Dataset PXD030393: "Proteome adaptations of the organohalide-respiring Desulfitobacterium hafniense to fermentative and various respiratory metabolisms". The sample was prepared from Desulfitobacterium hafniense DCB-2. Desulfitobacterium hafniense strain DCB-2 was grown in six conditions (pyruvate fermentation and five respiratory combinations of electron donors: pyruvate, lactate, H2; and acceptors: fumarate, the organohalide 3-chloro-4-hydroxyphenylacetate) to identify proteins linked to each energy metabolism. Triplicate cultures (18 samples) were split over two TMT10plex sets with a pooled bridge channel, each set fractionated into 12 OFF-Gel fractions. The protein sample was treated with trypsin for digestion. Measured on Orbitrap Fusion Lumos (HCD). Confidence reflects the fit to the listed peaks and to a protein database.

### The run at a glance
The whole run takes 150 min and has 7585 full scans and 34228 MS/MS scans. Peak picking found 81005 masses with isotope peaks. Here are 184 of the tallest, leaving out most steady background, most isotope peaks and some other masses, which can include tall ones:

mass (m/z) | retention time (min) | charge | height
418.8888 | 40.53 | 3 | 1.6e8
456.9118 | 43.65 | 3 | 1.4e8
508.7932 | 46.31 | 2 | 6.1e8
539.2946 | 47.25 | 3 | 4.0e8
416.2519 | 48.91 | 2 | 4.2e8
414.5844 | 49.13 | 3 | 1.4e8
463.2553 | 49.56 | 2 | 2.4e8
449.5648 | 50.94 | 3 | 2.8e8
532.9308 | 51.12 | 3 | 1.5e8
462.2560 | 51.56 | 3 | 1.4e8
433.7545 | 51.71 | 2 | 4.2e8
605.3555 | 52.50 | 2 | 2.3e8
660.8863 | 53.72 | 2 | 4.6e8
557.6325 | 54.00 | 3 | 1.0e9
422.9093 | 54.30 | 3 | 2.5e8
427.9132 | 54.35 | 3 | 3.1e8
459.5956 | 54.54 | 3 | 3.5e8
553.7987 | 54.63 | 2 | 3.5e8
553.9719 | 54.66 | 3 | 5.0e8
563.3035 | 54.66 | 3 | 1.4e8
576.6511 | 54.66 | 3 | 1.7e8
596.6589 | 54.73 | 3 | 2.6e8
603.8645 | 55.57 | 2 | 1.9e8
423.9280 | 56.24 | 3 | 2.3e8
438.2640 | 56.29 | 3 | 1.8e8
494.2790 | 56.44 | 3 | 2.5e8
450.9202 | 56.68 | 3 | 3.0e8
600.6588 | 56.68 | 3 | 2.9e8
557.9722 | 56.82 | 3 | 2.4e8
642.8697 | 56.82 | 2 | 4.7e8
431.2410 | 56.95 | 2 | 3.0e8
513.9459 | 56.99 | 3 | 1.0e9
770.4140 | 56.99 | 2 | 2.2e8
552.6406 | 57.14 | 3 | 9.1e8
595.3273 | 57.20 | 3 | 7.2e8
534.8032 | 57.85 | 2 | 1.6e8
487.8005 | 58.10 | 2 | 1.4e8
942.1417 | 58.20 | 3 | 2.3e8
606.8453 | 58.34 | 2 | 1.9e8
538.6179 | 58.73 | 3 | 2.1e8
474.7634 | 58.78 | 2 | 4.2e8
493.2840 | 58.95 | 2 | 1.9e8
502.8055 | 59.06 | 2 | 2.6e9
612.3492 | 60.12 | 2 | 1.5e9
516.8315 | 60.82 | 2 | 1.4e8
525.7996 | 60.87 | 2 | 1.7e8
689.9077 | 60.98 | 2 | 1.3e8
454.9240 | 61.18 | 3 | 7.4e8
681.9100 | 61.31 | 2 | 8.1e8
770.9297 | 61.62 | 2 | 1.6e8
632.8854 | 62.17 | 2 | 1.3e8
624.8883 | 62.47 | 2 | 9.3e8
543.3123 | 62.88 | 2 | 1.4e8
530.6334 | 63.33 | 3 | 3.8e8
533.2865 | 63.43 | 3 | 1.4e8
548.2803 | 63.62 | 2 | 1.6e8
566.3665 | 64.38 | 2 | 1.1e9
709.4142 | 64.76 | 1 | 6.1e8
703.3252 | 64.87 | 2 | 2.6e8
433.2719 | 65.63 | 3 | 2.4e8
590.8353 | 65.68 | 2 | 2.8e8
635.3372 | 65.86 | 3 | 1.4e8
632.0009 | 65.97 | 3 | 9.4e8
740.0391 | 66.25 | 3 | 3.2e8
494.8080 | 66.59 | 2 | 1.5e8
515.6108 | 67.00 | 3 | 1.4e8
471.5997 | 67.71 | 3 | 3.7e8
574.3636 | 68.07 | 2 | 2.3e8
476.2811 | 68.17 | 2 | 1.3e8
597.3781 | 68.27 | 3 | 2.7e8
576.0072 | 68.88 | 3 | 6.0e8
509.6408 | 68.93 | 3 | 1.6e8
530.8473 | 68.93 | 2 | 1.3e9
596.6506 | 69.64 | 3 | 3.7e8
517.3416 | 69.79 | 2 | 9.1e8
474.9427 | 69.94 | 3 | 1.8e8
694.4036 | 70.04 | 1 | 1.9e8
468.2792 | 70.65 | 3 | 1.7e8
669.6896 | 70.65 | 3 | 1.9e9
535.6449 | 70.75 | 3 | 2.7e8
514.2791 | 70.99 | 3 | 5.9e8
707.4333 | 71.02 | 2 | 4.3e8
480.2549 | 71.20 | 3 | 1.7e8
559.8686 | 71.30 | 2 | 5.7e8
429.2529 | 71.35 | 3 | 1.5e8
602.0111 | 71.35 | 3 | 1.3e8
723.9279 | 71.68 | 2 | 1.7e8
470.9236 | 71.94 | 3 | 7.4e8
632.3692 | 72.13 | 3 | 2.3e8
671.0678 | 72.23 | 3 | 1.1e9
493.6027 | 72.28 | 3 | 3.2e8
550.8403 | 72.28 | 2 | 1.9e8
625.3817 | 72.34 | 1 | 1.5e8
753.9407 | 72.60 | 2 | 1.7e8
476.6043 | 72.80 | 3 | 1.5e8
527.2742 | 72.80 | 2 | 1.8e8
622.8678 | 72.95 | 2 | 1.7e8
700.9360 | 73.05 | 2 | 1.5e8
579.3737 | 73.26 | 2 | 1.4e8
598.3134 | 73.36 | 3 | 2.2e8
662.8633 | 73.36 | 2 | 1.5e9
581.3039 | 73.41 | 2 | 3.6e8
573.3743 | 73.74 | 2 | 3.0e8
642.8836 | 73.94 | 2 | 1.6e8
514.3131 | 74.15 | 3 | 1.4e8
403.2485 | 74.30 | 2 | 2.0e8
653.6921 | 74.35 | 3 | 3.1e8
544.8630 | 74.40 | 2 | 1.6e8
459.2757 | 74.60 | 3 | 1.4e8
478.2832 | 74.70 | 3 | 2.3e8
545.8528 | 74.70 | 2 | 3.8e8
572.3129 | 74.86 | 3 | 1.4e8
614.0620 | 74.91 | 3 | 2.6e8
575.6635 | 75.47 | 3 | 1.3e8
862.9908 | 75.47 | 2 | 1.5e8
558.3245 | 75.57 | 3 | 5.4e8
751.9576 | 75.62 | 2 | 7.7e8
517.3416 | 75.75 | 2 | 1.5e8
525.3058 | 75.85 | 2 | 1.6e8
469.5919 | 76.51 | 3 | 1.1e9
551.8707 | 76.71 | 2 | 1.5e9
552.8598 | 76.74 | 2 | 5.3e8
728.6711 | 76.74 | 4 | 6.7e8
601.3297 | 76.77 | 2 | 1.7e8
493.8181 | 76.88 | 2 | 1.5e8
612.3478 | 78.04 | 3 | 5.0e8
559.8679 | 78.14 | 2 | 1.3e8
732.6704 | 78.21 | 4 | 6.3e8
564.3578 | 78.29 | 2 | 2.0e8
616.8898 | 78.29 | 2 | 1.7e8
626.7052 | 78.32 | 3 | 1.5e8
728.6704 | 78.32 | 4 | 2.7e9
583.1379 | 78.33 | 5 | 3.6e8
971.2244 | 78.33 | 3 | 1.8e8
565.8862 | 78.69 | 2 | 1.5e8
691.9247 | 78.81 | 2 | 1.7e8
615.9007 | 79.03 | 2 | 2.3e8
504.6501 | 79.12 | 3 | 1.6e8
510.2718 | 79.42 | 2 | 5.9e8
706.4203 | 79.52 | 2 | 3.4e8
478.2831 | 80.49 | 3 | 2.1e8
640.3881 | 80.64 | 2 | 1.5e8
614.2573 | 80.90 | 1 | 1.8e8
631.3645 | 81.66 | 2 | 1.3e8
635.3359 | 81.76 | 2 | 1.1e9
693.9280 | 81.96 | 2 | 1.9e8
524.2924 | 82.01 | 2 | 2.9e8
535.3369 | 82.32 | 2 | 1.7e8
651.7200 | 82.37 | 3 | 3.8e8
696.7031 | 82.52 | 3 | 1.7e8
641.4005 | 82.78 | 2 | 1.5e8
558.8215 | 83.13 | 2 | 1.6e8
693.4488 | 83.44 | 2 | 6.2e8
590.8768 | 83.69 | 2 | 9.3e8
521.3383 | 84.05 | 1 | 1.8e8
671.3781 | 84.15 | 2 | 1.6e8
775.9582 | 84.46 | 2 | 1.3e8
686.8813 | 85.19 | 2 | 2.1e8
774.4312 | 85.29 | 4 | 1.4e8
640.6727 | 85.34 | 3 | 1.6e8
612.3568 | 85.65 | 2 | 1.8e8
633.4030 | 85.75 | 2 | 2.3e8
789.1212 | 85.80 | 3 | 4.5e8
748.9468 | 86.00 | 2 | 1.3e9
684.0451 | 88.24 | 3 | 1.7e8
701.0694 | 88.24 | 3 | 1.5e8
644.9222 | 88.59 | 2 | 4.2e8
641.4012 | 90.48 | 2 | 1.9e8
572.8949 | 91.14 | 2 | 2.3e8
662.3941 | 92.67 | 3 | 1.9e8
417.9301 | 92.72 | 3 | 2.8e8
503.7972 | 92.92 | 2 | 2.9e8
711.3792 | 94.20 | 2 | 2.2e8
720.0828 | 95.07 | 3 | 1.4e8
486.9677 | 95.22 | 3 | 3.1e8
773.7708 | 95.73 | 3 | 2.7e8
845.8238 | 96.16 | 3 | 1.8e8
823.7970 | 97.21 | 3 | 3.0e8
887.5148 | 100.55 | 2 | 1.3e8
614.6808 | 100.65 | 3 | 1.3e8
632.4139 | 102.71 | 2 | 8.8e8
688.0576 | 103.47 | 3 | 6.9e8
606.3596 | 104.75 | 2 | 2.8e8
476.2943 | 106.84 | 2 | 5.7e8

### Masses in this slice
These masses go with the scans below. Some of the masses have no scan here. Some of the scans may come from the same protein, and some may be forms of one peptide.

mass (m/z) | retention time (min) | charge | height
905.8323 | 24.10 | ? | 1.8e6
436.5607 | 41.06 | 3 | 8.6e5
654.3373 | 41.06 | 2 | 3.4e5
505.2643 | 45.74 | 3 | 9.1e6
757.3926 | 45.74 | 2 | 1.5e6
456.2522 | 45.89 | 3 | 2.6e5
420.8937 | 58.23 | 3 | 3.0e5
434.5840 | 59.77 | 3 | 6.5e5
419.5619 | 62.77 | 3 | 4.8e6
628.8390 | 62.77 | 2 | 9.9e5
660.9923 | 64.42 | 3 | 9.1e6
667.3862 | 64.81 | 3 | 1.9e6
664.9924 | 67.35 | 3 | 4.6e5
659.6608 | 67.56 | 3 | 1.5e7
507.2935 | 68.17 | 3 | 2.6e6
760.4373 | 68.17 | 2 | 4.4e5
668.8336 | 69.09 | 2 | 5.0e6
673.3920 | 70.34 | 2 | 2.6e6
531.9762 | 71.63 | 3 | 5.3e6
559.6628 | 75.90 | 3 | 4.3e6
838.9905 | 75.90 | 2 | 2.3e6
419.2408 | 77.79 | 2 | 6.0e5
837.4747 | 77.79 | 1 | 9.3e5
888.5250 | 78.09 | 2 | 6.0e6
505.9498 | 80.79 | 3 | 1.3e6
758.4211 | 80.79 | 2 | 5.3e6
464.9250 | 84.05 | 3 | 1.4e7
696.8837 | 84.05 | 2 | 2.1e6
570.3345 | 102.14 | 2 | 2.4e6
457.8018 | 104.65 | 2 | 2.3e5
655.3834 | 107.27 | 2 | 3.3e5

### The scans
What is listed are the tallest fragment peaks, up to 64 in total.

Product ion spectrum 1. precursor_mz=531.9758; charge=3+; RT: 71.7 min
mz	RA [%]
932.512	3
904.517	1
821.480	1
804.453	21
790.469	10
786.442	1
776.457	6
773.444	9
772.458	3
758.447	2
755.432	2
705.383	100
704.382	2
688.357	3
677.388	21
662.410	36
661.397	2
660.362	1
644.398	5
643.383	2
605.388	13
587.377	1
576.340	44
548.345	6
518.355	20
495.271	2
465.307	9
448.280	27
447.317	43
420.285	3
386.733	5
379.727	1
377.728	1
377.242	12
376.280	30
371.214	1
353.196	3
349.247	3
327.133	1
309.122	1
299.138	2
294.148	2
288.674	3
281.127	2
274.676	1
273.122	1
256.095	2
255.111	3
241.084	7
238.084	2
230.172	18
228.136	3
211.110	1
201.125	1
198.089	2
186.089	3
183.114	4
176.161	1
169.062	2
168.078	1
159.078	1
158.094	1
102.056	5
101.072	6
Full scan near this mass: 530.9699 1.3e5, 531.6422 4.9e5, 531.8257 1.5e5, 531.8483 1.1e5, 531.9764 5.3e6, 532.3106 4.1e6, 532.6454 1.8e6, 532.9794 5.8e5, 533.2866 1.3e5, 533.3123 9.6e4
Matched peaks: y1 (376.280), y2 (447.317), y3 (518.355), y4 (605.388), y5 (662.410), y6 (790.469), b1 (377.242), b2 (448.280), b3 (576.340), b4 (705.383), b5 (804.453), b6 (932.512), y4-H2O (587.377), y5-H2O (644.398), y6-H2O (772.458), y6-NH3 (773.444), y6-H2O++ (386.733), b4-NH3 (688.357), b5-H2O (786.442), a1 (349.247), a2 (420.285), a3 (548.345), a4 (677.388), a5 (776.457), a6 (904.517), QG-CO internal (158.094), SA internal (159.078), QG internal (186.089), VQ internal (228.136), QGS-H2O internal (255.111), QGS internal (273.122), imm(Q) (101.072), imm(E) (102.056), cleaved tag (230.172)
Interpretation: (+229.16)-FAQEVQGSAAK(+229.16), confident, 99%
From: Band 7 protein (Dhaf_3314, B8G2I2)

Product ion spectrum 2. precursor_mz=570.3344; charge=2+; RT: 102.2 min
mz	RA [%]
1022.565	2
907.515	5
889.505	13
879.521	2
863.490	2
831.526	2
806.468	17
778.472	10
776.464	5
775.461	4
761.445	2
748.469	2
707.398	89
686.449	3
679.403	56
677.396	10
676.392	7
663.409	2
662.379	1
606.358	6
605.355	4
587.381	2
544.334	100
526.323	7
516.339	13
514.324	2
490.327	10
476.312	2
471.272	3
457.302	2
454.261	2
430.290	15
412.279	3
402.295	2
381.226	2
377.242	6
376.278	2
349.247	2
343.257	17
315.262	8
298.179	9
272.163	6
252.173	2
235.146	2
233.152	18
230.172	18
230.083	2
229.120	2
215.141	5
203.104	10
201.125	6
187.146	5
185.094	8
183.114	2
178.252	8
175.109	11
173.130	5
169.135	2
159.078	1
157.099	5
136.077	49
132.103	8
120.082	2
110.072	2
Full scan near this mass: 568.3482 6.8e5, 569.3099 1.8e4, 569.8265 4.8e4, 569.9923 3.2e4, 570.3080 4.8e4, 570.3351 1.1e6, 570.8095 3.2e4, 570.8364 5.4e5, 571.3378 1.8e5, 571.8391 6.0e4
Matched peaks: y1 (132.103), y2 (233.152), b1 (343.257), b2 (430.290), b3 (544.334), b4 (707.398), b5 (806.468), b6 (907.515), y2-H2O (215.141), b2-H2O (412.279), b3-H2O (526.323), b6-H2O (889.505), a1 (315.262), a2 (402.295), a3 (516.339), a4 (679.403), a5 (778.472), a6 (879.521), VT-CO internal (173.130), TT-CO internal (175.109), VT-H2O internal (183.114), TT-H2O internal (185.094), VT internal (201.125), TT internal (203.104), imm(Y) (136.077), cleaved tag (230.172)
Interpretation: (+229.16)-LSNYVTTL, confident, 99%
From: Band 7 protein (Dhaf_3314, B8G2I2)

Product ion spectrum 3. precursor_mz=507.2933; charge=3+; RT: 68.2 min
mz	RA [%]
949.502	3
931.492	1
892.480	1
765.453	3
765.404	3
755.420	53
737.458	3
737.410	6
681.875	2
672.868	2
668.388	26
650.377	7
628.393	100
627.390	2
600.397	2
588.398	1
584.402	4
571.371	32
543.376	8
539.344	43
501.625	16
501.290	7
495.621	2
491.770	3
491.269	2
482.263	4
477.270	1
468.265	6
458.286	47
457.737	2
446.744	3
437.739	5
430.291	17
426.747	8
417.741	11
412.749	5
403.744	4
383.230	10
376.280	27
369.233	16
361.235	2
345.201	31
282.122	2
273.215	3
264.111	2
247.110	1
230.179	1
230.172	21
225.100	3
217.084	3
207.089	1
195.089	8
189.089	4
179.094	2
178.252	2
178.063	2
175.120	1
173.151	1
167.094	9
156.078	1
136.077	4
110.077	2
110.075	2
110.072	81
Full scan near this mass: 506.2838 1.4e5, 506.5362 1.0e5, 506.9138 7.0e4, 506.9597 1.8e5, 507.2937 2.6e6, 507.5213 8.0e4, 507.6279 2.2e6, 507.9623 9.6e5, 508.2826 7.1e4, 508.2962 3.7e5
Matched peaks: y1 (376.280), y2 (539.344), y3 (668.388), y4 (755.420), y5 (892.480), y5++ (446.744), y6 (949.502), b1 (345.201), b2 (458.286), b3 (571.371), b4 (628.393), b5 (765.453), b5++ (383.230), b6++ (426.747), b7++ (491.269), y3-H2O (650.377), y4-H2O (737.410), y5-H2O++ (437.739), y6-H2O (931.492), b6-H2O++ (417.741), b7-H2O++ (482.263), a2 (430.291), a3 (543.376), a4 (600.397), a5 (737.458), parent-H2O+++ (501.290), GH-CO internal (167.094), SE-CO internal (189.089), GH internal (195.089), HS-H2O internal (207.089), SE internal (217.084), HS internal (225.100), GHS-H2O internal (264.111), GHS internal (282.122), imm(H) (110.072), imm(Y) (136.077), cleaved tag (230.172), b7++ 13C (491.770)
Interpretation: (+229.16)-DLIGHSEYK(+229.16), confident, 99%
From: Transposase IS1634 family protein (Dhaf_1448, B8FNX6)

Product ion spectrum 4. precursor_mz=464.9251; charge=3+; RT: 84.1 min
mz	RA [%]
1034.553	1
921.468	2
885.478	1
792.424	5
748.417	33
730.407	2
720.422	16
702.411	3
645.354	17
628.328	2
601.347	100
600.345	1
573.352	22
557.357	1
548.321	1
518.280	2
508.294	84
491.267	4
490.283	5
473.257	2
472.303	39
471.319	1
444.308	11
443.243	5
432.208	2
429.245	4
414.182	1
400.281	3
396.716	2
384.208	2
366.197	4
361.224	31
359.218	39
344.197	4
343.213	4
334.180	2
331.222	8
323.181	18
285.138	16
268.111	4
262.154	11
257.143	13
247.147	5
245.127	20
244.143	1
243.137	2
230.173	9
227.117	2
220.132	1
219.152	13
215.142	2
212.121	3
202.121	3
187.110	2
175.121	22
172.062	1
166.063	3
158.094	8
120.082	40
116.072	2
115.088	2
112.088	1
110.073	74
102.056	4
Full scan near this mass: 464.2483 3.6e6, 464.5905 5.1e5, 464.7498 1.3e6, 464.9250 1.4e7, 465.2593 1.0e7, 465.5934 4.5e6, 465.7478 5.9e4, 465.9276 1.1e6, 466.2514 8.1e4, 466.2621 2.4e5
Matched peaks: y1 (175.121), y2 (262.154), y3 (361.224), y4 (508.294), y5 (645.354), y5++ (323.181), y6 (792.424), y6++ (396.716), y7 (921.468), y8 (1034.553), b1 (359.218), b2 (472.303), b3 (601.347), b4 (748.417), b5 (885.478), b5++ (443.243), y1-NH3 (158.094), y2-H2O (244.143), y2-NH3 (245.127), y3-H2O (343.213), y3-NH3 (344.197), y4-H2O (490.283), y4-NH3 (491.267), y5-NH3 (628.328), b4-H2O (730.407), a1 (331.222), a2 (444.308), a3 (573.352), a4 (720.422), VS internal (187.110), LE-CO internal (215.142), FV-CO internal (219.152), LE internal (243.137), FV internal (247.147), FH-CO internal (257.143), FH internal (285.138), FVS internal (334.180), HFV internal (384.208), EFH internal (414.182), FHF internal (432.208), imm(E) (102.056), imm(H) (110.073), imm(R-NH3) (112.088), imm(F) (120.082), cleaved tag (230.173)
Interpretation: (+229.16)-ELEFHFVSR, confident, 99%
From: Lon protease (lon, B8FVH1)

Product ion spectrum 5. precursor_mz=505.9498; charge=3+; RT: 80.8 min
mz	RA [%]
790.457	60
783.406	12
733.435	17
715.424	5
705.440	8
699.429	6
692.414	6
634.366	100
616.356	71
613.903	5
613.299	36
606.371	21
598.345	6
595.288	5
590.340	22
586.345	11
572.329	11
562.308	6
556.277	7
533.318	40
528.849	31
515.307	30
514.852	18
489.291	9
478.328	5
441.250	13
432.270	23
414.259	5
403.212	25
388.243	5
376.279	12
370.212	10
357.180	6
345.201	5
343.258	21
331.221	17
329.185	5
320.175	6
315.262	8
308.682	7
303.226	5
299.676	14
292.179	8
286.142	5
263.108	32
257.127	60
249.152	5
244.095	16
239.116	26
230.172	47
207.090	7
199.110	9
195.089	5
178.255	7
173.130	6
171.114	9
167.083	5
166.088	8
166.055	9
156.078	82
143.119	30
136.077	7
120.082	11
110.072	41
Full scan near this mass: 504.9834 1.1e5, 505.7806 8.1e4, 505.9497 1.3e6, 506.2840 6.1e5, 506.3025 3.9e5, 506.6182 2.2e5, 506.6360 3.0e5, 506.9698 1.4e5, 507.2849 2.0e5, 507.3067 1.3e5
Matched peaks: y1 (156.078), y2 (257.127), y3 (370.212), y4 (441.250), y5 (556.277), y6 (613.299), y8 (783.406), b1 (331.221), b2 (432.270), b3 (533.318), b4 (634.366), b5 (733.435), b6 (790.457), y2-H2O (239.116), y6-H2O (595.288), b2-H2O (414.259), b3-H2O (515.307), b4-H2O (616.356), b5-H2O (715.424), a1 (303.226), a4 (606.371), a5 (705.440), GL-CO internal (143.119), GL internal (171.114), GDA internal (244.095), LGD internal (286.142), LGDA internal (357.180), imm(H) (110.072), cleaved tag (230.172)
Interpretation: (+229.16)-TTTTVGLGDALTH, confident, 99%
From: Formate--tetrahydrofolate ligase 2 (fhs2, Q24ZZ8)

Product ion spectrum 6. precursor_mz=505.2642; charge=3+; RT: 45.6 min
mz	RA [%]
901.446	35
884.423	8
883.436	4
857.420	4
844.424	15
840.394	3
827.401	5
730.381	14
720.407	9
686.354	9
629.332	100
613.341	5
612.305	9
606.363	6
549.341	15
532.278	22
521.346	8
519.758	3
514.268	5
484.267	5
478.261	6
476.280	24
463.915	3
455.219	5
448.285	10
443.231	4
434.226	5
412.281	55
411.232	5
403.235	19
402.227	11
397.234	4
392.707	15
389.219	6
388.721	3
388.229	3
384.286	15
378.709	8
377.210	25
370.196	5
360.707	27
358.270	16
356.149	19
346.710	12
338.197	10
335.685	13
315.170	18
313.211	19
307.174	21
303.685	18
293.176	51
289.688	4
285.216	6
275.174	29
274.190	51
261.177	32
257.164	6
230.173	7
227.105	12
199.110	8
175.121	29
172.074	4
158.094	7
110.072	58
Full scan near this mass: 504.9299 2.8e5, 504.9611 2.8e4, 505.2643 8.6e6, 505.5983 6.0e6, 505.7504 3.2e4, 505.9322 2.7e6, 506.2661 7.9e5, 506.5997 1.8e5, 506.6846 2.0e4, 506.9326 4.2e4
Matched peaks: y1 (175.121), y2 (274.190), y3 (403.235), y4 (532.278), y5 (629.332), y5++ (315.170), y6 (730.381), y7 (844.424), y8 (901.446), y9++ (519.758), b1 (377.210), b2 (476.280), b3 (613.341), b3++ (307.174), b4++ (335.685), b5++ (392.707), b6++ (443.231), y1-NH3 (158.094), y2-NH3 (257.164), y4-H2O (514.268), y5-NH3 (612.305), y7-NH3 (827.401), y8-H2O (883.436), y8-NH3 (884.423), b2-CH4SO (412.281), b3-CH4SO (549.341), b4-CH4SO (606.363), b5-CH4SO (720.407), b6-H2O++ (434.226), a2 (448.285), GN internal (172.074), TP internal (199.110), PE internal (227.105), PEE internal (356.149), PEEV internal (455.219), imm(H) (110.072), cleaved tag (230.173)
Interpretation: (+229.16)-M(+15.99)VHGNTPEEVR, confident, 99%
From: NADPH-dependent FMN reductase (Dhaf_2588, B8FVA6)

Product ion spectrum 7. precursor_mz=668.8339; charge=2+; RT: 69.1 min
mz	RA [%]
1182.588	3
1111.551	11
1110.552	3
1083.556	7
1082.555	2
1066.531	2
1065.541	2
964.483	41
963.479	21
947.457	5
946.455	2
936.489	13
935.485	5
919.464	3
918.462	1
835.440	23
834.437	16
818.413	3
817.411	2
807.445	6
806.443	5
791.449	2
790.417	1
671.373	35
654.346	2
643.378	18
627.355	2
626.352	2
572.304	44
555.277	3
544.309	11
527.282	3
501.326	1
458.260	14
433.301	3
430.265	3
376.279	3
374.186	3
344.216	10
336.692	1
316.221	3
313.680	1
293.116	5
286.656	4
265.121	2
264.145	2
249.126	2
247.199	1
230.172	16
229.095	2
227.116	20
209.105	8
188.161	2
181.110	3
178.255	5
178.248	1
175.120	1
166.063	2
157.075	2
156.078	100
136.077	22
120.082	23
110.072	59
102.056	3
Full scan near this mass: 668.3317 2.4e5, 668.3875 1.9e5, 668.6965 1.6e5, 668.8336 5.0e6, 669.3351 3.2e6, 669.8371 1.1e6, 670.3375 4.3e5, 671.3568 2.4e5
Matched peaks: y1 (156.078), y2 (227.116), y3 (374.186), b1 (344.216), b2 (458.260), b3 (572.304), b4 (671.373), b5 (834.437), b6 (963.479), b7 (1110.552), y2-H2O (209.105), b3-NH3 (555.277), b4-NH3 (654.346), b5-NH3 (817.411), b6-NH3 (946.455), a1 (316.221), a2 (430.265), a3 (544.309), a4 (643.378), a5 (806.443), a6 (935.485), a7 (1082.555), NN internal (229.095), YE-CO internal (265.121), YE internal (293.116), imm(E) (102.056), imm(H) (110.072), imm(F) (120.082), imm(Y) (136.077), cleaved tag (230.172)
Interpretation: (+229.16)-NNNVYEFAH, confident, 99%
From: FMN-binding domain protein (Dhaf_0025, B8FXY9)

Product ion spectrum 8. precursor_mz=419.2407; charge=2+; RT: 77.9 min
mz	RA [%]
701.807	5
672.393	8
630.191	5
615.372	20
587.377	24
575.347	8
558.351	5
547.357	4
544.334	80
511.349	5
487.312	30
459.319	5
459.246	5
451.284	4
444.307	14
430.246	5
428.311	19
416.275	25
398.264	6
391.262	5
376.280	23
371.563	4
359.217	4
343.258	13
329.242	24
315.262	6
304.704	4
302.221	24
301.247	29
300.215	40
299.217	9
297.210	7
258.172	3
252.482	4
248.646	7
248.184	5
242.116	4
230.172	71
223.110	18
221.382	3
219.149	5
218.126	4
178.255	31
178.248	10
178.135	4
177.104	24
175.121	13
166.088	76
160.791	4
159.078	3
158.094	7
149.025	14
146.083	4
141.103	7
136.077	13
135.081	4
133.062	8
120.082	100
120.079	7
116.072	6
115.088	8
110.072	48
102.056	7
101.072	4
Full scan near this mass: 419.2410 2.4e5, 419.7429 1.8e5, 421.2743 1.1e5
Matched peaks: y1 (166.088), y2 (223.110), b1 (329.242), b2 (416.275), b3 (487.312), b4 (544.334), b5 (615.372), b6 (672.393), b2-H2O (398.264), a1 (301.247), a3 (459.319), a5 (587.377), SA internal (159.078), imm(F) (120.082), cleaved tag (230.172)
Interpretation: (+229.16)-VSAGAGF, confident, 98%
From: Formate--tetrahydrofolate ligase 2 (fhs2, Q24ZZ8)

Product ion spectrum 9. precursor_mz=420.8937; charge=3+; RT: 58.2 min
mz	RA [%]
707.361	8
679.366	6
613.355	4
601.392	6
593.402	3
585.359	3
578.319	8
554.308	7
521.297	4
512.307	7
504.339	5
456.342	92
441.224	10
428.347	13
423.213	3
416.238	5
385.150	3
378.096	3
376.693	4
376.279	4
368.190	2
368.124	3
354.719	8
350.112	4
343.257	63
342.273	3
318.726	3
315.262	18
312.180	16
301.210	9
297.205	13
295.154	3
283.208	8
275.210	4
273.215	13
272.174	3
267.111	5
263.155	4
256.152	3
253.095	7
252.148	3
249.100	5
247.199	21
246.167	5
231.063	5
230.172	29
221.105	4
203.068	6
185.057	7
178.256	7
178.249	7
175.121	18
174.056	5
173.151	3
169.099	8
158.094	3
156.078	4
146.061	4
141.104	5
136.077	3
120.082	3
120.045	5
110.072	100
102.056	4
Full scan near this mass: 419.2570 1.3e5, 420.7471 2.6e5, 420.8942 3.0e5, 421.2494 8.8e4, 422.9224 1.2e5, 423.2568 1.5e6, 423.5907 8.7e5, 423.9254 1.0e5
Matched peaks: y1 (175.121), y2 (312.180), y3 (441.224), y4 (554.308), b2 (521.297), b3 (578.319), b4 (707.361), y1-NH3 (158.094), y2-NH3 (295.154), y3-H2O (423.213), a4 (679.366), imm(E) (102.056), imm(H) (110.072), cleaved tag (230.172)
Interpretation: (+229.16)-W(+3.99)TGEIEHR, probable, 90%
From: S-adenosylmethionine:tRNA ribosyltransferase-isomerase (queA, B8FQV3)

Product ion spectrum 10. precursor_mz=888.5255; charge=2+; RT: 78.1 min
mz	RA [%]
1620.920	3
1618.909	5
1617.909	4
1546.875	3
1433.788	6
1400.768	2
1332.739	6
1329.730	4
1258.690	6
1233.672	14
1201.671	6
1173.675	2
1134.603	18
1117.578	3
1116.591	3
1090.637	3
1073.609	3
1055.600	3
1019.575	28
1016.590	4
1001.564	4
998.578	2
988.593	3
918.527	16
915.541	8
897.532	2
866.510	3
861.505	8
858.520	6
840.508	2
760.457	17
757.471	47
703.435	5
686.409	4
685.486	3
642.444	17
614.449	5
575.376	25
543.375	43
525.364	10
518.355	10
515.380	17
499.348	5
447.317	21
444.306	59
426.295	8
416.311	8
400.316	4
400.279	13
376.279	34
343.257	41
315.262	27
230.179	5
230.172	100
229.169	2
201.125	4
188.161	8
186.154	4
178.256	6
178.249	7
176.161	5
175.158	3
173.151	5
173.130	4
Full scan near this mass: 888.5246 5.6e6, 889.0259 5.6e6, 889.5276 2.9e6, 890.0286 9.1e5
Matched peaks: y1 (376.279), y2 (447.317), y3 (518.355), y4 (575.376), y5 (703.435), y6 (760.457), y7 (861.505), y8 (918.527), y9 (1019.575), y10 (1134.603), y11 (1233.672), y12 (1332.739), y13 (1433.788), b1 (343.257), b2 (444.306), b3 (543.375), b4 (642.444), b5 (757.471), b6 (858.520), b7 (915.541), b8 (1016.590), b9 (1073.609), b10 (1201.671), b11 (1258.690), b12 (1329.730), b13 (1400.768), y5-NH3 (686.409), y9-H2O (1001.564), y10-H2O (1116.591), y10-NH3 (1117.578), b2-H2O (426.295), b3-H2O (525.364), b6-H2O (840.508), b7-H2O (897.532), b8-H2O (998.578), b9-H2O (1055.600), a1 (315.262), a2 (416.311), a3 (515.380), a4 (614.449), a8 (988.593), a10 (1173.675), TV-CO internal (173.130), TV internal (201.125), cleaved tag (230.172)
Interpretation: (+229.16)-LTVVDTGTGQGAAK(+229.16), confident, 99%
From: Band 7 protein (Dhaf_3314, B8G2I2)

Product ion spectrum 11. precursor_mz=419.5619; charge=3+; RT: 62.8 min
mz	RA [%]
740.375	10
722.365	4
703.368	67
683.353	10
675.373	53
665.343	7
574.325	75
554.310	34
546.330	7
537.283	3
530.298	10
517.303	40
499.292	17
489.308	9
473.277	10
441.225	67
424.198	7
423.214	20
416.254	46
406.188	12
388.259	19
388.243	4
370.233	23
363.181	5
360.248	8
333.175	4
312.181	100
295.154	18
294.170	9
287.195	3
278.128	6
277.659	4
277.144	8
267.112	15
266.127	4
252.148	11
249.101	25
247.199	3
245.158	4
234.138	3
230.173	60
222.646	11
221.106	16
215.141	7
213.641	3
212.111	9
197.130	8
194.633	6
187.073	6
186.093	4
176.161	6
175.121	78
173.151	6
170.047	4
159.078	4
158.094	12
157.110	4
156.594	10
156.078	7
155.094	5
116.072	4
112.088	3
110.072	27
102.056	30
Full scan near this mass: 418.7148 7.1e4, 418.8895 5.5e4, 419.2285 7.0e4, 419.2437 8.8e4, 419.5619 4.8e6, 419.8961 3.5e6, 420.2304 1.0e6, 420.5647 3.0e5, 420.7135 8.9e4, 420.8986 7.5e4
Against scan 9, this peptide measures about 4.00 Da lighter. Recurring here: that scan's y1, y2, y3 and y4. Moved by the same mass: that scan's b2 to 517.303, b3 to 574.325, b4 to 703.368.
Matched peaks: y1 (175.121), y2 (312.181), y2++ (156.594), y3 (441.225), y4 (554.310), y4++ (277.659), y5 (683.353), y6 (740.375), b1 (416.254), b2 (517.303), b3 (574.325), b4 (703.368), y1-H2O (157.110), y1-NH3 (158.094), y2-H2O (294.170), y2-NH3 (295.154), y3-H2O (423.214), y3-NH3 (424.198), y3-H2O++ (212.111), y4-NH3 (537.283), y5-H2O (665.343), y5-H2O++ (333.175), y6-H2O (722.365), b2-H2O (499.292), a1 (388.259), a2 (489.308), a3 (546.330), a4 (675.373), TG internal (159.078), GE internal (187.073), EH-H2O internal (249.101), EH internal (267.112), imm(E) (102.056), imm(H) (110.072), imm(R-NH3) (112.088), cleaved tag (230.173)
Interpretation: (+229.16)-WTGEIEHR, confident, 99%
From: S-adenosylmethionine:tRNA ribosyltransferase-isomerase (queA, B8FQV3)

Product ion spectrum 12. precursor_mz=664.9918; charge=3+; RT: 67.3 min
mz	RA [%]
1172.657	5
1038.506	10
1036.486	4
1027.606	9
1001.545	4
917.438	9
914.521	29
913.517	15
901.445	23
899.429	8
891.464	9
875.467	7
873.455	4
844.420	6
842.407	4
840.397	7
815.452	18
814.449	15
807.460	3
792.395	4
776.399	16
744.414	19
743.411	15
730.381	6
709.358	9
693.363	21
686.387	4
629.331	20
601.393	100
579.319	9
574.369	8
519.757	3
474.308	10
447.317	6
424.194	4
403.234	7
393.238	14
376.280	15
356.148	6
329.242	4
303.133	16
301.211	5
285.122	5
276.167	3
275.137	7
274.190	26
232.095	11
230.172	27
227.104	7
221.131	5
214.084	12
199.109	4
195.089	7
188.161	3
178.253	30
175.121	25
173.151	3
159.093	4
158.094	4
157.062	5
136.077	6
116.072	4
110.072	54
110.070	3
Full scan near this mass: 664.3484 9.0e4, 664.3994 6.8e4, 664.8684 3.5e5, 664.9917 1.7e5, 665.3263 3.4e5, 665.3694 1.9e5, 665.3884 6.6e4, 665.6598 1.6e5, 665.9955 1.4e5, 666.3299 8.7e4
Matched peaks: none
Interpretation: no confident match

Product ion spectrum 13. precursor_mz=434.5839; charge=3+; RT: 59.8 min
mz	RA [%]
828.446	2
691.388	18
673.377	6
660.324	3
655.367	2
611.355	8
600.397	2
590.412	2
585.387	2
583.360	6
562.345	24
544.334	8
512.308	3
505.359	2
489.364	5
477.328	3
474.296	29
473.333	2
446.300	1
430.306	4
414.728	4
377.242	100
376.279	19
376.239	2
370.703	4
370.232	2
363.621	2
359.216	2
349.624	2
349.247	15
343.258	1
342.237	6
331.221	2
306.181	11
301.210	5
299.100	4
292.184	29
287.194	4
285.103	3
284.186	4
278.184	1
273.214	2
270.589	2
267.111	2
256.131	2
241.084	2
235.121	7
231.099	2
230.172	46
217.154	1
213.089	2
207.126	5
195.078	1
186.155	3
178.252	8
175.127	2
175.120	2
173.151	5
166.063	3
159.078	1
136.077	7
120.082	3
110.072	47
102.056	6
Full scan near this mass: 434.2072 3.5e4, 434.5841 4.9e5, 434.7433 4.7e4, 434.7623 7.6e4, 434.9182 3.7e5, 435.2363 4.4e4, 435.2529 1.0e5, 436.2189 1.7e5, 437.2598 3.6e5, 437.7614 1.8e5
Matched peaks: y1 (376.279), y2++ (217.154), y3 (562.345), y4 (691.388), y5 (828.446), y5++ (414.728), b1 (377.242), b2 (474.296), b3 (611.355), b3++ (306.181), b4++ (370.703), y3-H2O (544.334), y4-H2O (673.377), a1 (349.247), a2 (446.300), a3 (583.360), PH-CO internal (207.126), PH internal (235.121), HE internal (267.111), imm(E) (102.056), imm(H) (110.072), imm(F) (120.082), cleaved tag (230.172)
Interpretation: (+229.16)-FPHEEGK(+229.16), confident, 99%
From: L-lactate permease (Dhaf_3408, B8FPJ4)

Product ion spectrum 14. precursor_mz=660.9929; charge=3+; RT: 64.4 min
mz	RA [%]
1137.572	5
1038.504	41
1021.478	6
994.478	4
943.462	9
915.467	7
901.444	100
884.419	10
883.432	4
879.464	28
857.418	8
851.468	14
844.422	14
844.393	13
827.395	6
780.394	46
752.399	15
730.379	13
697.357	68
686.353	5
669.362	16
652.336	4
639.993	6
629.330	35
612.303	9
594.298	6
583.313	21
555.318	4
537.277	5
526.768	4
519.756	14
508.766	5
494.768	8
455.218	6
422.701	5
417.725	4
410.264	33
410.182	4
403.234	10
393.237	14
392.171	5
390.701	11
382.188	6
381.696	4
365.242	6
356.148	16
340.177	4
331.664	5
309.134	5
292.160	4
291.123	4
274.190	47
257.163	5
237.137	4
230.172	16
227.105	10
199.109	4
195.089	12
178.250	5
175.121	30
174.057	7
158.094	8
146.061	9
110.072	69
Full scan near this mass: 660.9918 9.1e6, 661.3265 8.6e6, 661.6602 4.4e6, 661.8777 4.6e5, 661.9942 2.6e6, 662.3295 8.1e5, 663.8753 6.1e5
Against scan 6, the neutral mass is about 467.19 Da heavier. Shared peaks include scan 6's y1, y2, y3, y5, y6, y7, y8 and y9++. Moved by the same mass: scan 6's b1 to 844.393 (b4 here), b2 to 943.462 (b5 here).
Matched peaks: y1 (175.121), y2 (274.190), y3 (403.234), y5 (629.330), y6 (730.379), y7 (844.422), y8 (901.444), y9 (1038.504), y9++ (519.756), y10 (1137.572), b1 (393.237), b2 (583.313), b3 (697.357), b4 (844.393), b5 (943.462), y1-NH3 (158.094), y2-NH3 (257.163), y5-NH3 (612.303), y7-NH3 (827.395), y8-H2O (883.432), y8-NH3 (884.419), y9-NH3 (1021.478), b4-CH4SO (780.394), b5-CH4SO (879.464), a1 (365.242), a2 (555.318), a3 (669.362), a5 (915.467), HG internal (195.089), TP internal (199.109), PE internal (227.105), VH internal (237.137), HGN internal (309.134), PEE internal (356.148), HGNT internal (410.182), PEEV internal (455.218), imm(H) (110.072), cleaved tag (230.172)
Interpretation: (+229.16)-YW(+3.99)NM(+15.99)VHGNTPEEVR, probable, 90%
From: NADPH-dependent FMN reductase (Dhaf_2588, B8FVA6)

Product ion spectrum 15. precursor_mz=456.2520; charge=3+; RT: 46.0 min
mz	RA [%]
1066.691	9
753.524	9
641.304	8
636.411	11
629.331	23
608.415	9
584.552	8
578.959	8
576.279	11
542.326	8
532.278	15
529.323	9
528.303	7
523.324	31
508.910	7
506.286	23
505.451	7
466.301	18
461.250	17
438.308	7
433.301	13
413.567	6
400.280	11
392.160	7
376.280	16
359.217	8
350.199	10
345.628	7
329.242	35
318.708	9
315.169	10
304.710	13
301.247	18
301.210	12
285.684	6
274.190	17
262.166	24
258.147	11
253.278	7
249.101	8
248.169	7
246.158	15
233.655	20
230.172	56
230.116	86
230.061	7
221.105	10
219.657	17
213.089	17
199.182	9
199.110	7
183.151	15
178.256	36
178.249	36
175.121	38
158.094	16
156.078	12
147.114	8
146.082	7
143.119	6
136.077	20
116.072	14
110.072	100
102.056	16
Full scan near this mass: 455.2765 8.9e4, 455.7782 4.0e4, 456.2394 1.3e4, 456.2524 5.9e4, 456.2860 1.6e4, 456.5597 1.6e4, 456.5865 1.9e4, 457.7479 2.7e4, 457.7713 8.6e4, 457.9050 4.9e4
Relative to scan 6, the neutral mass is about 147.04 Da lighter. Shared peaks include scan 6's y1, y2, y4, y5 and y5++. Moved by the same mass, divided by the ion's charge: that scan's b2 to 329.242 (b1 here), b3 to 466.301 (b2 here), b3++ to 233.655 (b2++ here), b4++ to 262.166 (b3++ here).
Matched peaks: y1 (175.121), y2 (274.190), y4 (532.278), y5 (629.331), y5++ (315.169), b1 (329.242), b2 (466.301), b2++ (233.655), b3 (523.324), b3++ (262.166), y1-NH3 (158.094), a1 (301.247), a2 (438.308), imm(E) (102.056), imm(H) (110.072), cleaved tag (230.172)
Interpretation: (+229.16)-VHGNTPEEVR, confident, 99%
From: NADPH-dependent FMN reductase (Dhaf_2588, B8FVA6)

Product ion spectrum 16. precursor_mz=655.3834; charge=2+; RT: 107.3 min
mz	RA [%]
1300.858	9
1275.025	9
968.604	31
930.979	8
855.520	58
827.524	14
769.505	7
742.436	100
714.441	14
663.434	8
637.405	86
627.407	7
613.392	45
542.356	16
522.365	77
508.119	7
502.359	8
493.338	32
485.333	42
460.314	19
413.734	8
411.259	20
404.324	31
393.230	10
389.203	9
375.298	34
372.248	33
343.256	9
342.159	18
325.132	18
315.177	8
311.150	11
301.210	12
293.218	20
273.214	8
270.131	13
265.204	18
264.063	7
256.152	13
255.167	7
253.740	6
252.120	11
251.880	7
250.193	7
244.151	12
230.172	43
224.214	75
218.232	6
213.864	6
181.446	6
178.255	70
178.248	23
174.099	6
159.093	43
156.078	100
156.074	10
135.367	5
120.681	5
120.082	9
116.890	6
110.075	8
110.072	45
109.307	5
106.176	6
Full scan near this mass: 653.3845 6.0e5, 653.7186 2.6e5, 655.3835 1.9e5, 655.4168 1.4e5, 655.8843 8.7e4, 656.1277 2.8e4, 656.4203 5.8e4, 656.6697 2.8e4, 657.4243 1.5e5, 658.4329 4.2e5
Matched peaks: y1 (156.078), y2 (342.159), b1 (301.210), b2 (372.248), b3 (485.333), b4 (613.392), b5 (742.436), b6 (855.520), b7 (968.604), a1 (273.214), a5 (714.441), a6 (827.524), imm(H) (110.072), imm(W) (159.093), cleaved tag (230.172)
Interpretation: (+229.16)-AAIQELLWH, confident, 99%
From: Metal dependent phosphohydrolase (Dhaf_2111, B8FS09)

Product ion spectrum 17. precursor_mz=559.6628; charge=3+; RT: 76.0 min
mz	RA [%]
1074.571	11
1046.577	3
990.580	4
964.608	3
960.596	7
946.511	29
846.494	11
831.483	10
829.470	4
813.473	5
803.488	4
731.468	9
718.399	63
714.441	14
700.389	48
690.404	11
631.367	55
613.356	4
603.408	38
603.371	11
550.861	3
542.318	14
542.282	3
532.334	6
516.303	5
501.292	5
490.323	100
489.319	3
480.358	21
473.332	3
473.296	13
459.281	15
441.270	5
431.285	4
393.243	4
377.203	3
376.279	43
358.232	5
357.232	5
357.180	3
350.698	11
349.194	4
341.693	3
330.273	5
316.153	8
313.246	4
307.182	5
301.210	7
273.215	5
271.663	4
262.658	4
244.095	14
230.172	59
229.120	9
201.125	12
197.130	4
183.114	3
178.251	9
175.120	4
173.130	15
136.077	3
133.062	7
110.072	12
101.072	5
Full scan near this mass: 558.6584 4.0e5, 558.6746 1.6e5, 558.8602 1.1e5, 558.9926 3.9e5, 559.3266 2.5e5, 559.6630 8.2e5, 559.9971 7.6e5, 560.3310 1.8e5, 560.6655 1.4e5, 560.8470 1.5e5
Matched peaks: y1 (376.279), y2 (490.323), y3 (603.408), y4 (731.468), y5 (846.494), b1 (301.210), b2 (358.232), b3 (459.281), b5 (631.367), b6 (718.399), b7 (831.483), b8 (946.511), b9 (1074.571), y2-NH3 (473.296), y4-NH3 (714.441), y5-NH3 (829.470), b3-H2O (441.270), b4-H2O (542.318), b5-H2O (613.356), b6-H2O (700.389), b7-H2O (813.473), a1 (273.215), a3 (431.285), a5 (603.371), a6 (690.404), a7 (803.488), a9 (1046.577), SL-CO internal (173.130), SL-H2O internal (183.114), SL internal (201.125), LD internal (229.120), DQ internal (244.095), SLD internal (316.153), LDQ internal (357.180), imm(Q) (101.072), cleaved tag (230.172)
Interpretation: (+229.16)-AGTTASLDQLNK(+229.16), confident, 99%
From: NADPH-dependent FMN reductase (Dhaf_2588, B8FVA6)

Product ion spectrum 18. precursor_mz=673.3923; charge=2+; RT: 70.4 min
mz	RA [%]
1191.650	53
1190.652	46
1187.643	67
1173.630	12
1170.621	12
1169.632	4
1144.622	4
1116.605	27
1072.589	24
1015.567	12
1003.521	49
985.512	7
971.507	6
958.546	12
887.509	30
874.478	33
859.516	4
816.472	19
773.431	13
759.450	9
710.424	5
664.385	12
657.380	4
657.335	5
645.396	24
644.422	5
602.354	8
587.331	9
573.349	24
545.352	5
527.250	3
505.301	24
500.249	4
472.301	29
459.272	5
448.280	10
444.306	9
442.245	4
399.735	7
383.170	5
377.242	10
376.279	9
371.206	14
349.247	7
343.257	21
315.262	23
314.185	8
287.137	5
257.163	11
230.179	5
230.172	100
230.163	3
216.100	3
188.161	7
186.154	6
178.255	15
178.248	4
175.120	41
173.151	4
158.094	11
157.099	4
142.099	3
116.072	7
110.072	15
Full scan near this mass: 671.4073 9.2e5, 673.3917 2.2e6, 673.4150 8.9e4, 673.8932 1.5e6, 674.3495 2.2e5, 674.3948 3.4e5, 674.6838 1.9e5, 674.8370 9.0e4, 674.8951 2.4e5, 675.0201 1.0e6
Matched peaks: y1 (175.120), y5 (459.272), y7 (587.331), y9 (773.431), y10 (874.478), y11 (1003.521), b1 (343.257), b2 (472.301), b3 (573.349), b5 (759.450), b6 (816.472), b7 (887.509), b8 (958.546), b9 (1015.567), b10 (1072.589), y1-NH3 (158.094), y2-NH3 (257.163), y3-NH3 (314.185), y4-NH3 (371.206), y5-NH3 (442.245), y8-NH3 (657.335), y11-H2O (985.512), a1 (315.262), a2 (444.306), a3 (545.352), a7 (859.516), parent-H2O++ (664.385), GV internal (157.099), SGA internal (216.100), SGAA internal (287.137), cleaved tag (230.172)
Interpretation: (+229.16)-LETVSGAAGGVR, confident, 99%
From: Purine operon repressor, PurR (Dhaf_0089, B8FY53)

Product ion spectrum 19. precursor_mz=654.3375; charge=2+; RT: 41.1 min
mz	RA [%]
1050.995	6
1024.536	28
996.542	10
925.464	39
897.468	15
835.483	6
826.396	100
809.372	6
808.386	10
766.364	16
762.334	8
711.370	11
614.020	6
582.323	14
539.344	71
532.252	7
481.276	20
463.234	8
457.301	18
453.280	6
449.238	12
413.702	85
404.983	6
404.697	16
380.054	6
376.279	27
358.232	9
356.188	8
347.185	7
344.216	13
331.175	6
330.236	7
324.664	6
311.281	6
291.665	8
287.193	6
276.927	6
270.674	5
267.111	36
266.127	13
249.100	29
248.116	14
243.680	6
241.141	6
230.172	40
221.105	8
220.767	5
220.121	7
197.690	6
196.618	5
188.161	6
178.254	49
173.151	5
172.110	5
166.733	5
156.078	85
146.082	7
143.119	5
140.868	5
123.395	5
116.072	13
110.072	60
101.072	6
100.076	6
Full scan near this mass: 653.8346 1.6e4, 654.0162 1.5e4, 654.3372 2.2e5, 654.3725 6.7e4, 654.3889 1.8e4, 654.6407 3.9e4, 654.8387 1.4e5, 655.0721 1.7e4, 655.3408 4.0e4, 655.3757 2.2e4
Matched peaks: y1 (156.078), b1 (344.216), b2 (481.276), b3 (582.323), b4 (711.370), b4++ (356.188), b5 (826.396), b5++ (413.702), b6 (925.464), b6++ (463.234), b7 (1024.536), y2-H2O (266.127), y2-NH3 (267.111), b4-H2O++ (347.185), b5-H2O (808.386), b5-NH3 (809.372), b5-H2O++ (404.697), a2 (453.280), a6 (897.468), a7 (996.542), imm(Q) (101.072), imm(H) (110.072), cleaved tag (230.172)
Interpretation: (+229.16)-NHTEDVVQH, confident, 99%
From: Putative ComF operon protein (Dhaf_3069, B8G031)

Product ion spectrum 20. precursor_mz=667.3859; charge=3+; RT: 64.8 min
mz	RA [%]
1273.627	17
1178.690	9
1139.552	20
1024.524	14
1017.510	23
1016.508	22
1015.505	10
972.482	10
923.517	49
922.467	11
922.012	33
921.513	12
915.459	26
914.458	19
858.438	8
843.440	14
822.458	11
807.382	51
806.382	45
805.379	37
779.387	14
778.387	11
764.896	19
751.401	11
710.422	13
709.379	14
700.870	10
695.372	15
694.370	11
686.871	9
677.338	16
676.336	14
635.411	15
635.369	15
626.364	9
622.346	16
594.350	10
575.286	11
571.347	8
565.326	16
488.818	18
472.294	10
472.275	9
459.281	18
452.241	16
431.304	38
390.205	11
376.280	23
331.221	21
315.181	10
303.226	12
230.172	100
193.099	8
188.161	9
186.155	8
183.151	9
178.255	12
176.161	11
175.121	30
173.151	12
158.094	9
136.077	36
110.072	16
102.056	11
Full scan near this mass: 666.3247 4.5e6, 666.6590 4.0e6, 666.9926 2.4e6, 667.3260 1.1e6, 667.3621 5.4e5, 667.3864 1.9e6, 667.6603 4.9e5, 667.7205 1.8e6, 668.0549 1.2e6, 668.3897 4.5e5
Matched peaks: y1 (376.280), y3++ (431.304), y4++ (488.818), y6 (1178.690), b1 (331.221), b2 (459.281), b3 (622.346), b4 (709.379), b5 (822.458), b7 (1024.524), b8 (1139.552), a1 (303.226), a3 (594.350), imm(Y) (136.077), cleaved tag (230.172)
Interpretation: (+229.16)-TQYSLSDDQK(+229.16)K(+229.16), confident, 99%
From: Formate--tetrahydrofolate ligase 2 (fhs2, Q24ZZ8)

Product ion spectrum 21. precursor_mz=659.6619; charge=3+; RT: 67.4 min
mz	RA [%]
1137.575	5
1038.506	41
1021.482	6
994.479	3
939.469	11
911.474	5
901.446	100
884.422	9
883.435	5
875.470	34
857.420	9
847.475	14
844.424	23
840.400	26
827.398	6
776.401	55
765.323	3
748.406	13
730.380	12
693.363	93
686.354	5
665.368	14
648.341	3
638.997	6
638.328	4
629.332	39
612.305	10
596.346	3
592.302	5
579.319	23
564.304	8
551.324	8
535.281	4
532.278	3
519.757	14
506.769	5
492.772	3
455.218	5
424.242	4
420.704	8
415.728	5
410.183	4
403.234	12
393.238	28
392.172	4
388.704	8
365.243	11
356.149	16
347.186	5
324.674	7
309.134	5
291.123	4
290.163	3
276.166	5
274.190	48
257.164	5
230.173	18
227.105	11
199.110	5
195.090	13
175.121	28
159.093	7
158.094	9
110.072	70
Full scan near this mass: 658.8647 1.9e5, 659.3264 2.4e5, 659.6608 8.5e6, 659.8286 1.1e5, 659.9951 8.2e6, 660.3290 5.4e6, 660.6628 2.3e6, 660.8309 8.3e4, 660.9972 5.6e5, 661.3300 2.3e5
Relative to scan 14, this peptide measures about 3.99 Da lighter. Recurring here: that scan's y3, y5, y6, y7, y8, y9, y9++ and y10. Moved by the same mass: that scan's b2 to 579.319, b3 to 693.363, b4 to 840.400, b5 to 939.469.
Matched peaks: y1 (175.121), y2 (274.190), y3 (403.234), y4 (532.278), y5 (629.332), y6 (730.380), y7 (844.424), y8 (901.446), y9 (1038.506), y9++ (519.757), y10 (1137.575), b1 (393.238), b2 (579.319), b3 (693.363), b4 (840.400), b5 (939.469), y1-NH3 (158.094), y2-NH3 (257.164), y5-NH3 (612.305), y7-NH3 (827.398), y8-H2O (883.435), y8-NH3 (884.422), y9-NH3 (1021.482), b4-CH4SO (776.401), b5-CH4SO (875.470), a1 (365.243), a2 (551.324), a3 (665.368), a5 (911.474), parent-CH4SO+++ (638.328), HG internal (195.090), TP internal (199.110), PE internal (227.105), HGN internal (309.134), PEE internal (356.149), HGNT internal (410.183), PEEV internal (455.218), imm(H) (110.072), imm(W) (159.093), cleaved tag (230.173)
Interpretation: (+229.16)-YWNM(+15.99)VHGNTPEEVR, confident, 99%
From: NADPH-dependent FMN reductase (Dhaf_2588, B8FVA6)

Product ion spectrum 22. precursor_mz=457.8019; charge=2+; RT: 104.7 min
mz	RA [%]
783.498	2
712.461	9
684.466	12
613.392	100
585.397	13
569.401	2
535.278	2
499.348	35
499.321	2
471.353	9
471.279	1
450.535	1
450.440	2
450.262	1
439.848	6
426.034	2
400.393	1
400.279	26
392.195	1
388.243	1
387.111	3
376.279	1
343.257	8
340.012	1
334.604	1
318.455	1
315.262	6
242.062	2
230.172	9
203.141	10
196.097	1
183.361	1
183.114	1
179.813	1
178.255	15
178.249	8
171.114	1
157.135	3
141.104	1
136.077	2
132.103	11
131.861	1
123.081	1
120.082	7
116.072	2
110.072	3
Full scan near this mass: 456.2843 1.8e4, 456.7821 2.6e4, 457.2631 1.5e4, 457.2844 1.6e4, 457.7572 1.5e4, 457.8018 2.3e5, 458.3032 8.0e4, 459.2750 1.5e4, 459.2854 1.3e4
Matched peaks: y1 (132.103), y2 (203.141), b1 (343.257), b2 (400.279), b3 (499.348), b4 (613.392), b5 (712.461), b6 (783.498), a1 (315.262), a3 (471.353), a4 (585.397), a5 (684.466), VA internal (171.114), cleaved tag (230.172)
Interpretation: (+229.16)-LGVNVAL, confident, 98%
From: Formate--tetrahydrofolate ligase 2 (fhs2, Q24ZZ8)

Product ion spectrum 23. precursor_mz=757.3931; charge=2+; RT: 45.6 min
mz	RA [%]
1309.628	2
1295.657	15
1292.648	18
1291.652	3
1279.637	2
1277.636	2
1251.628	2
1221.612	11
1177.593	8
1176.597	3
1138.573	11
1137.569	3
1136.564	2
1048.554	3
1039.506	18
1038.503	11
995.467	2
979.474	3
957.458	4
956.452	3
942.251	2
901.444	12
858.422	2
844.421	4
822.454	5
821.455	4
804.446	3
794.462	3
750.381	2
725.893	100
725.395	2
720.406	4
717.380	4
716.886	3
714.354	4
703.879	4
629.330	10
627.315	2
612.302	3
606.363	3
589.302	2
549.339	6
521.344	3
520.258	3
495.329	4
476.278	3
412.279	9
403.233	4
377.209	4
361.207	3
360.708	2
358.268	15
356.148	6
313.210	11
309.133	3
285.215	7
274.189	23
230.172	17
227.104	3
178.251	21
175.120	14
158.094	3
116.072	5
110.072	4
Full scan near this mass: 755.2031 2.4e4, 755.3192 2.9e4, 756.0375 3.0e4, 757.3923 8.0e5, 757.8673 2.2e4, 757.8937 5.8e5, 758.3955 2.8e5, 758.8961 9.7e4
Same neutral mass as scan 6, in a different charge state and at about the same time. Recurring here: scan 6's b1, b2, y1, y2, y3, y5, y7 and y8.
Matched peaks: y1 (175.120), y2 (274.189), y3 (403.233), y5 (629.330), y7 (844.421), y8 (901.444), y9 (1038.503), y10 (1137.569), b1 (377.209), b2 (476.278), y1-NH3 (158.094), y5-NH3 (612.302), b2-CH4SO (412.279), b3-CH4SO (549.339), b4-CH4SO (606.363), b5-CH4SO (720.406), b6-CH4SO (821.455), b9-CH4SO (1176.597), parent-CH4SO++ (725.395), HGN internal (309.133), PEE internal (356.148), imm(H) (110.072), cleaved tag (230.172)
Interpretation: (+229.16)-M(+15.99)VHGNTPEEVR, confident, 99%
From: NADPH-dependent FMN reductase (Dhaf_2588, B8FVA6)

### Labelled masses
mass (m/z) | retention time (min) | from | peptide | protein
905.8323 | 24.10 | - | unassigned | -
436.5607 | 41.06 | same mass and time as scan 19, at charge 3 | (+229.16)-NHTEDVVQH | Putative ComF operon protein (B8G031)
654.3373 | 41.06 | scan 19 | (+229.16)-NHTEDVVQH | Putative ComF operon protein (B8G031)
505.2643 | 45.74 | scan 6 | (+229.16)-M(+15.99)VHGNTPEEVR | NADPH-dependent FMN reductase (B8FVA6)
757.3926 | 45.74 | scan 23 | (+229.16)-M(+15.99)VHGNTPEEVR | NADPH-dependent FMN reductase (B8FVA6)
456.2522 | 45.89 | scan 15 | (+229.16)-VHGNTPEEVR | NADPH-dependent FMN reductase (B8FVA6)
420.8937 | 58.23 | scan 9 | (+229.16)-W(+3.99)TGEIEHR | queA
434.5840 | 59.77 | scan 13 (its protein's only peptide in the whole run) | (+229.16)-FPHEEGK(+229.16) | L-lactate permease (B8FPJ4) (rests on one peptide)
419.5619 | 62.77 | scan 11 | (+229.16)-WTGEIEHR | queA
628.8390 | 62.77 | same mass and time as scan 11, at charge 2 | (+229.16)-WTGEIEHR | queA
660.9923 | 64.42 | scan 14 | (+229.16)-YW(+3.99)NM(+15.99)VHGNTPEEVR | NADPH-dependent FMN reductase (B8FVA6)
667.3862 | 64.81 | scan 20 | (+229.16)-TQYSLSDDQK(+229.16)K(+229.16) | fhs2
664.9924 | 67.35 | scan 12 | unassigned | -
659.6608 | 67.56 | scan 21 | (+229.16)-YWNM(+15.99)VHGNTPEEVR | NADPH-dependent FMN reductase (B8FVA6)
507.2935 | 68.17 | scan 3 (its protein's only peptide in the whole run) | (+229.16)-DLIGHSEYK(+229.16) | Transposase IS1634 family protein (B8FNX6) (rests on one peptide)
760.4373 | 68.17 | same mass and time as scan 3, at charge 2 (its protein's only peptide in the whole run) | (+229.16)-DLIGHSEYK(+229.16) | Transposase IS1634 family protein (B8FNX6) (rests on one peptide)
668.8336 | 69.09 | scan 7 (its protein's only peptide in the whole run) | (+229.16)-NNNVYEFAH | FMN-binding domain protein (B8FXY9) (rests on one peptide)
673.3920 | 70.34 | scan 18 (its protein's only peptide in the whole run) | (+229.16)-LETVSGAAGGVR | Purine operon repressor, PurR (B8FY53) (rests on one peptide)
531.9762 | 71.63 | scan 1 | (+229.16)-FAQEVQGSAAK(+229.16) | Band 7 protein (B8G2I2)
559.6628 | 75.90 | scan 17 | (+229.16)-AGTTASLDQLNK(+229.16) | NADPH-dependent FMN reductase (B8FVA6)
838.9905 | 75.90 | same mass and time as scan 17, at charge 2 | (+229.16)-AGTTASLDQLNK(+229.16) | NADPH-dependent FMN reductase (B8FVA6)
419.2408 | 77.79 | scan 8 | (+229.16)-VSAGAGF | fhs2
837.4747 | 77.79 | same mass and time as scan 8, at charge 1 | (+229.16)-VSAGAGF | fhs2
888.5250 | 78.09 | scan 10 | (+229.16)-LTVVDTGTGQGAAK(+229.16) | Band 7 protein (B8G2I2)
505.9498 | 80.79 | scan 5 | (+229.16)-TTTTVGLGDALTH | fhs2
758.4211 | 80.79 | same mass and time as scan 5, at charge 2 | (+229.16)-TTTTVGLGDALTH | fhs2
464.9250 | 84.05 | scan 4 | (+229.16)-ELEFHFVSR | lon
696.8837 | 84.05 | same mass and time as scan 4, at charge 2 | (+229.16)-ELEFHFVSR | lon
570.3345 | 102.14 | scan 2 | (+229.16)-LSNYVTTL | Band 7 protein (B8G2I2)
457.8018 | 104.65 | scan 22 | (+229.16)-LGVNVAL | fhs2
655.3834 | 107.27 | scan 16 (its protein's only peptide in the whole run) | (+229.16)-AAIQELLWH | Metal dependent phosphohydrolase (B8FS09) (rests on one peptide)

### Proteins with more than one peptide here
- Scans 1, 2 and 10: 3 peptides of Band 7 protein (Dhaf_3314, B8G2I2). These scans cover residues 161-171 and 434-455 of its 495 residues.
- Scans 5, 8, 20 and 22: 4 peptides of Formate--tetrahydrofolate ligase 2 (fhs2, Q24ZZ8). These scans cover residues 74-86, 402-408, 491-501 and 517-523 of its 558 residues.
- Scans 6, 14, 15, 17, 21 and 23: 4 peptides of NADPH-dependent FMN reductase (Dhaf_2588, B8FVA6). These scans cover residues 126-137 and 151-164 of its 210 residues.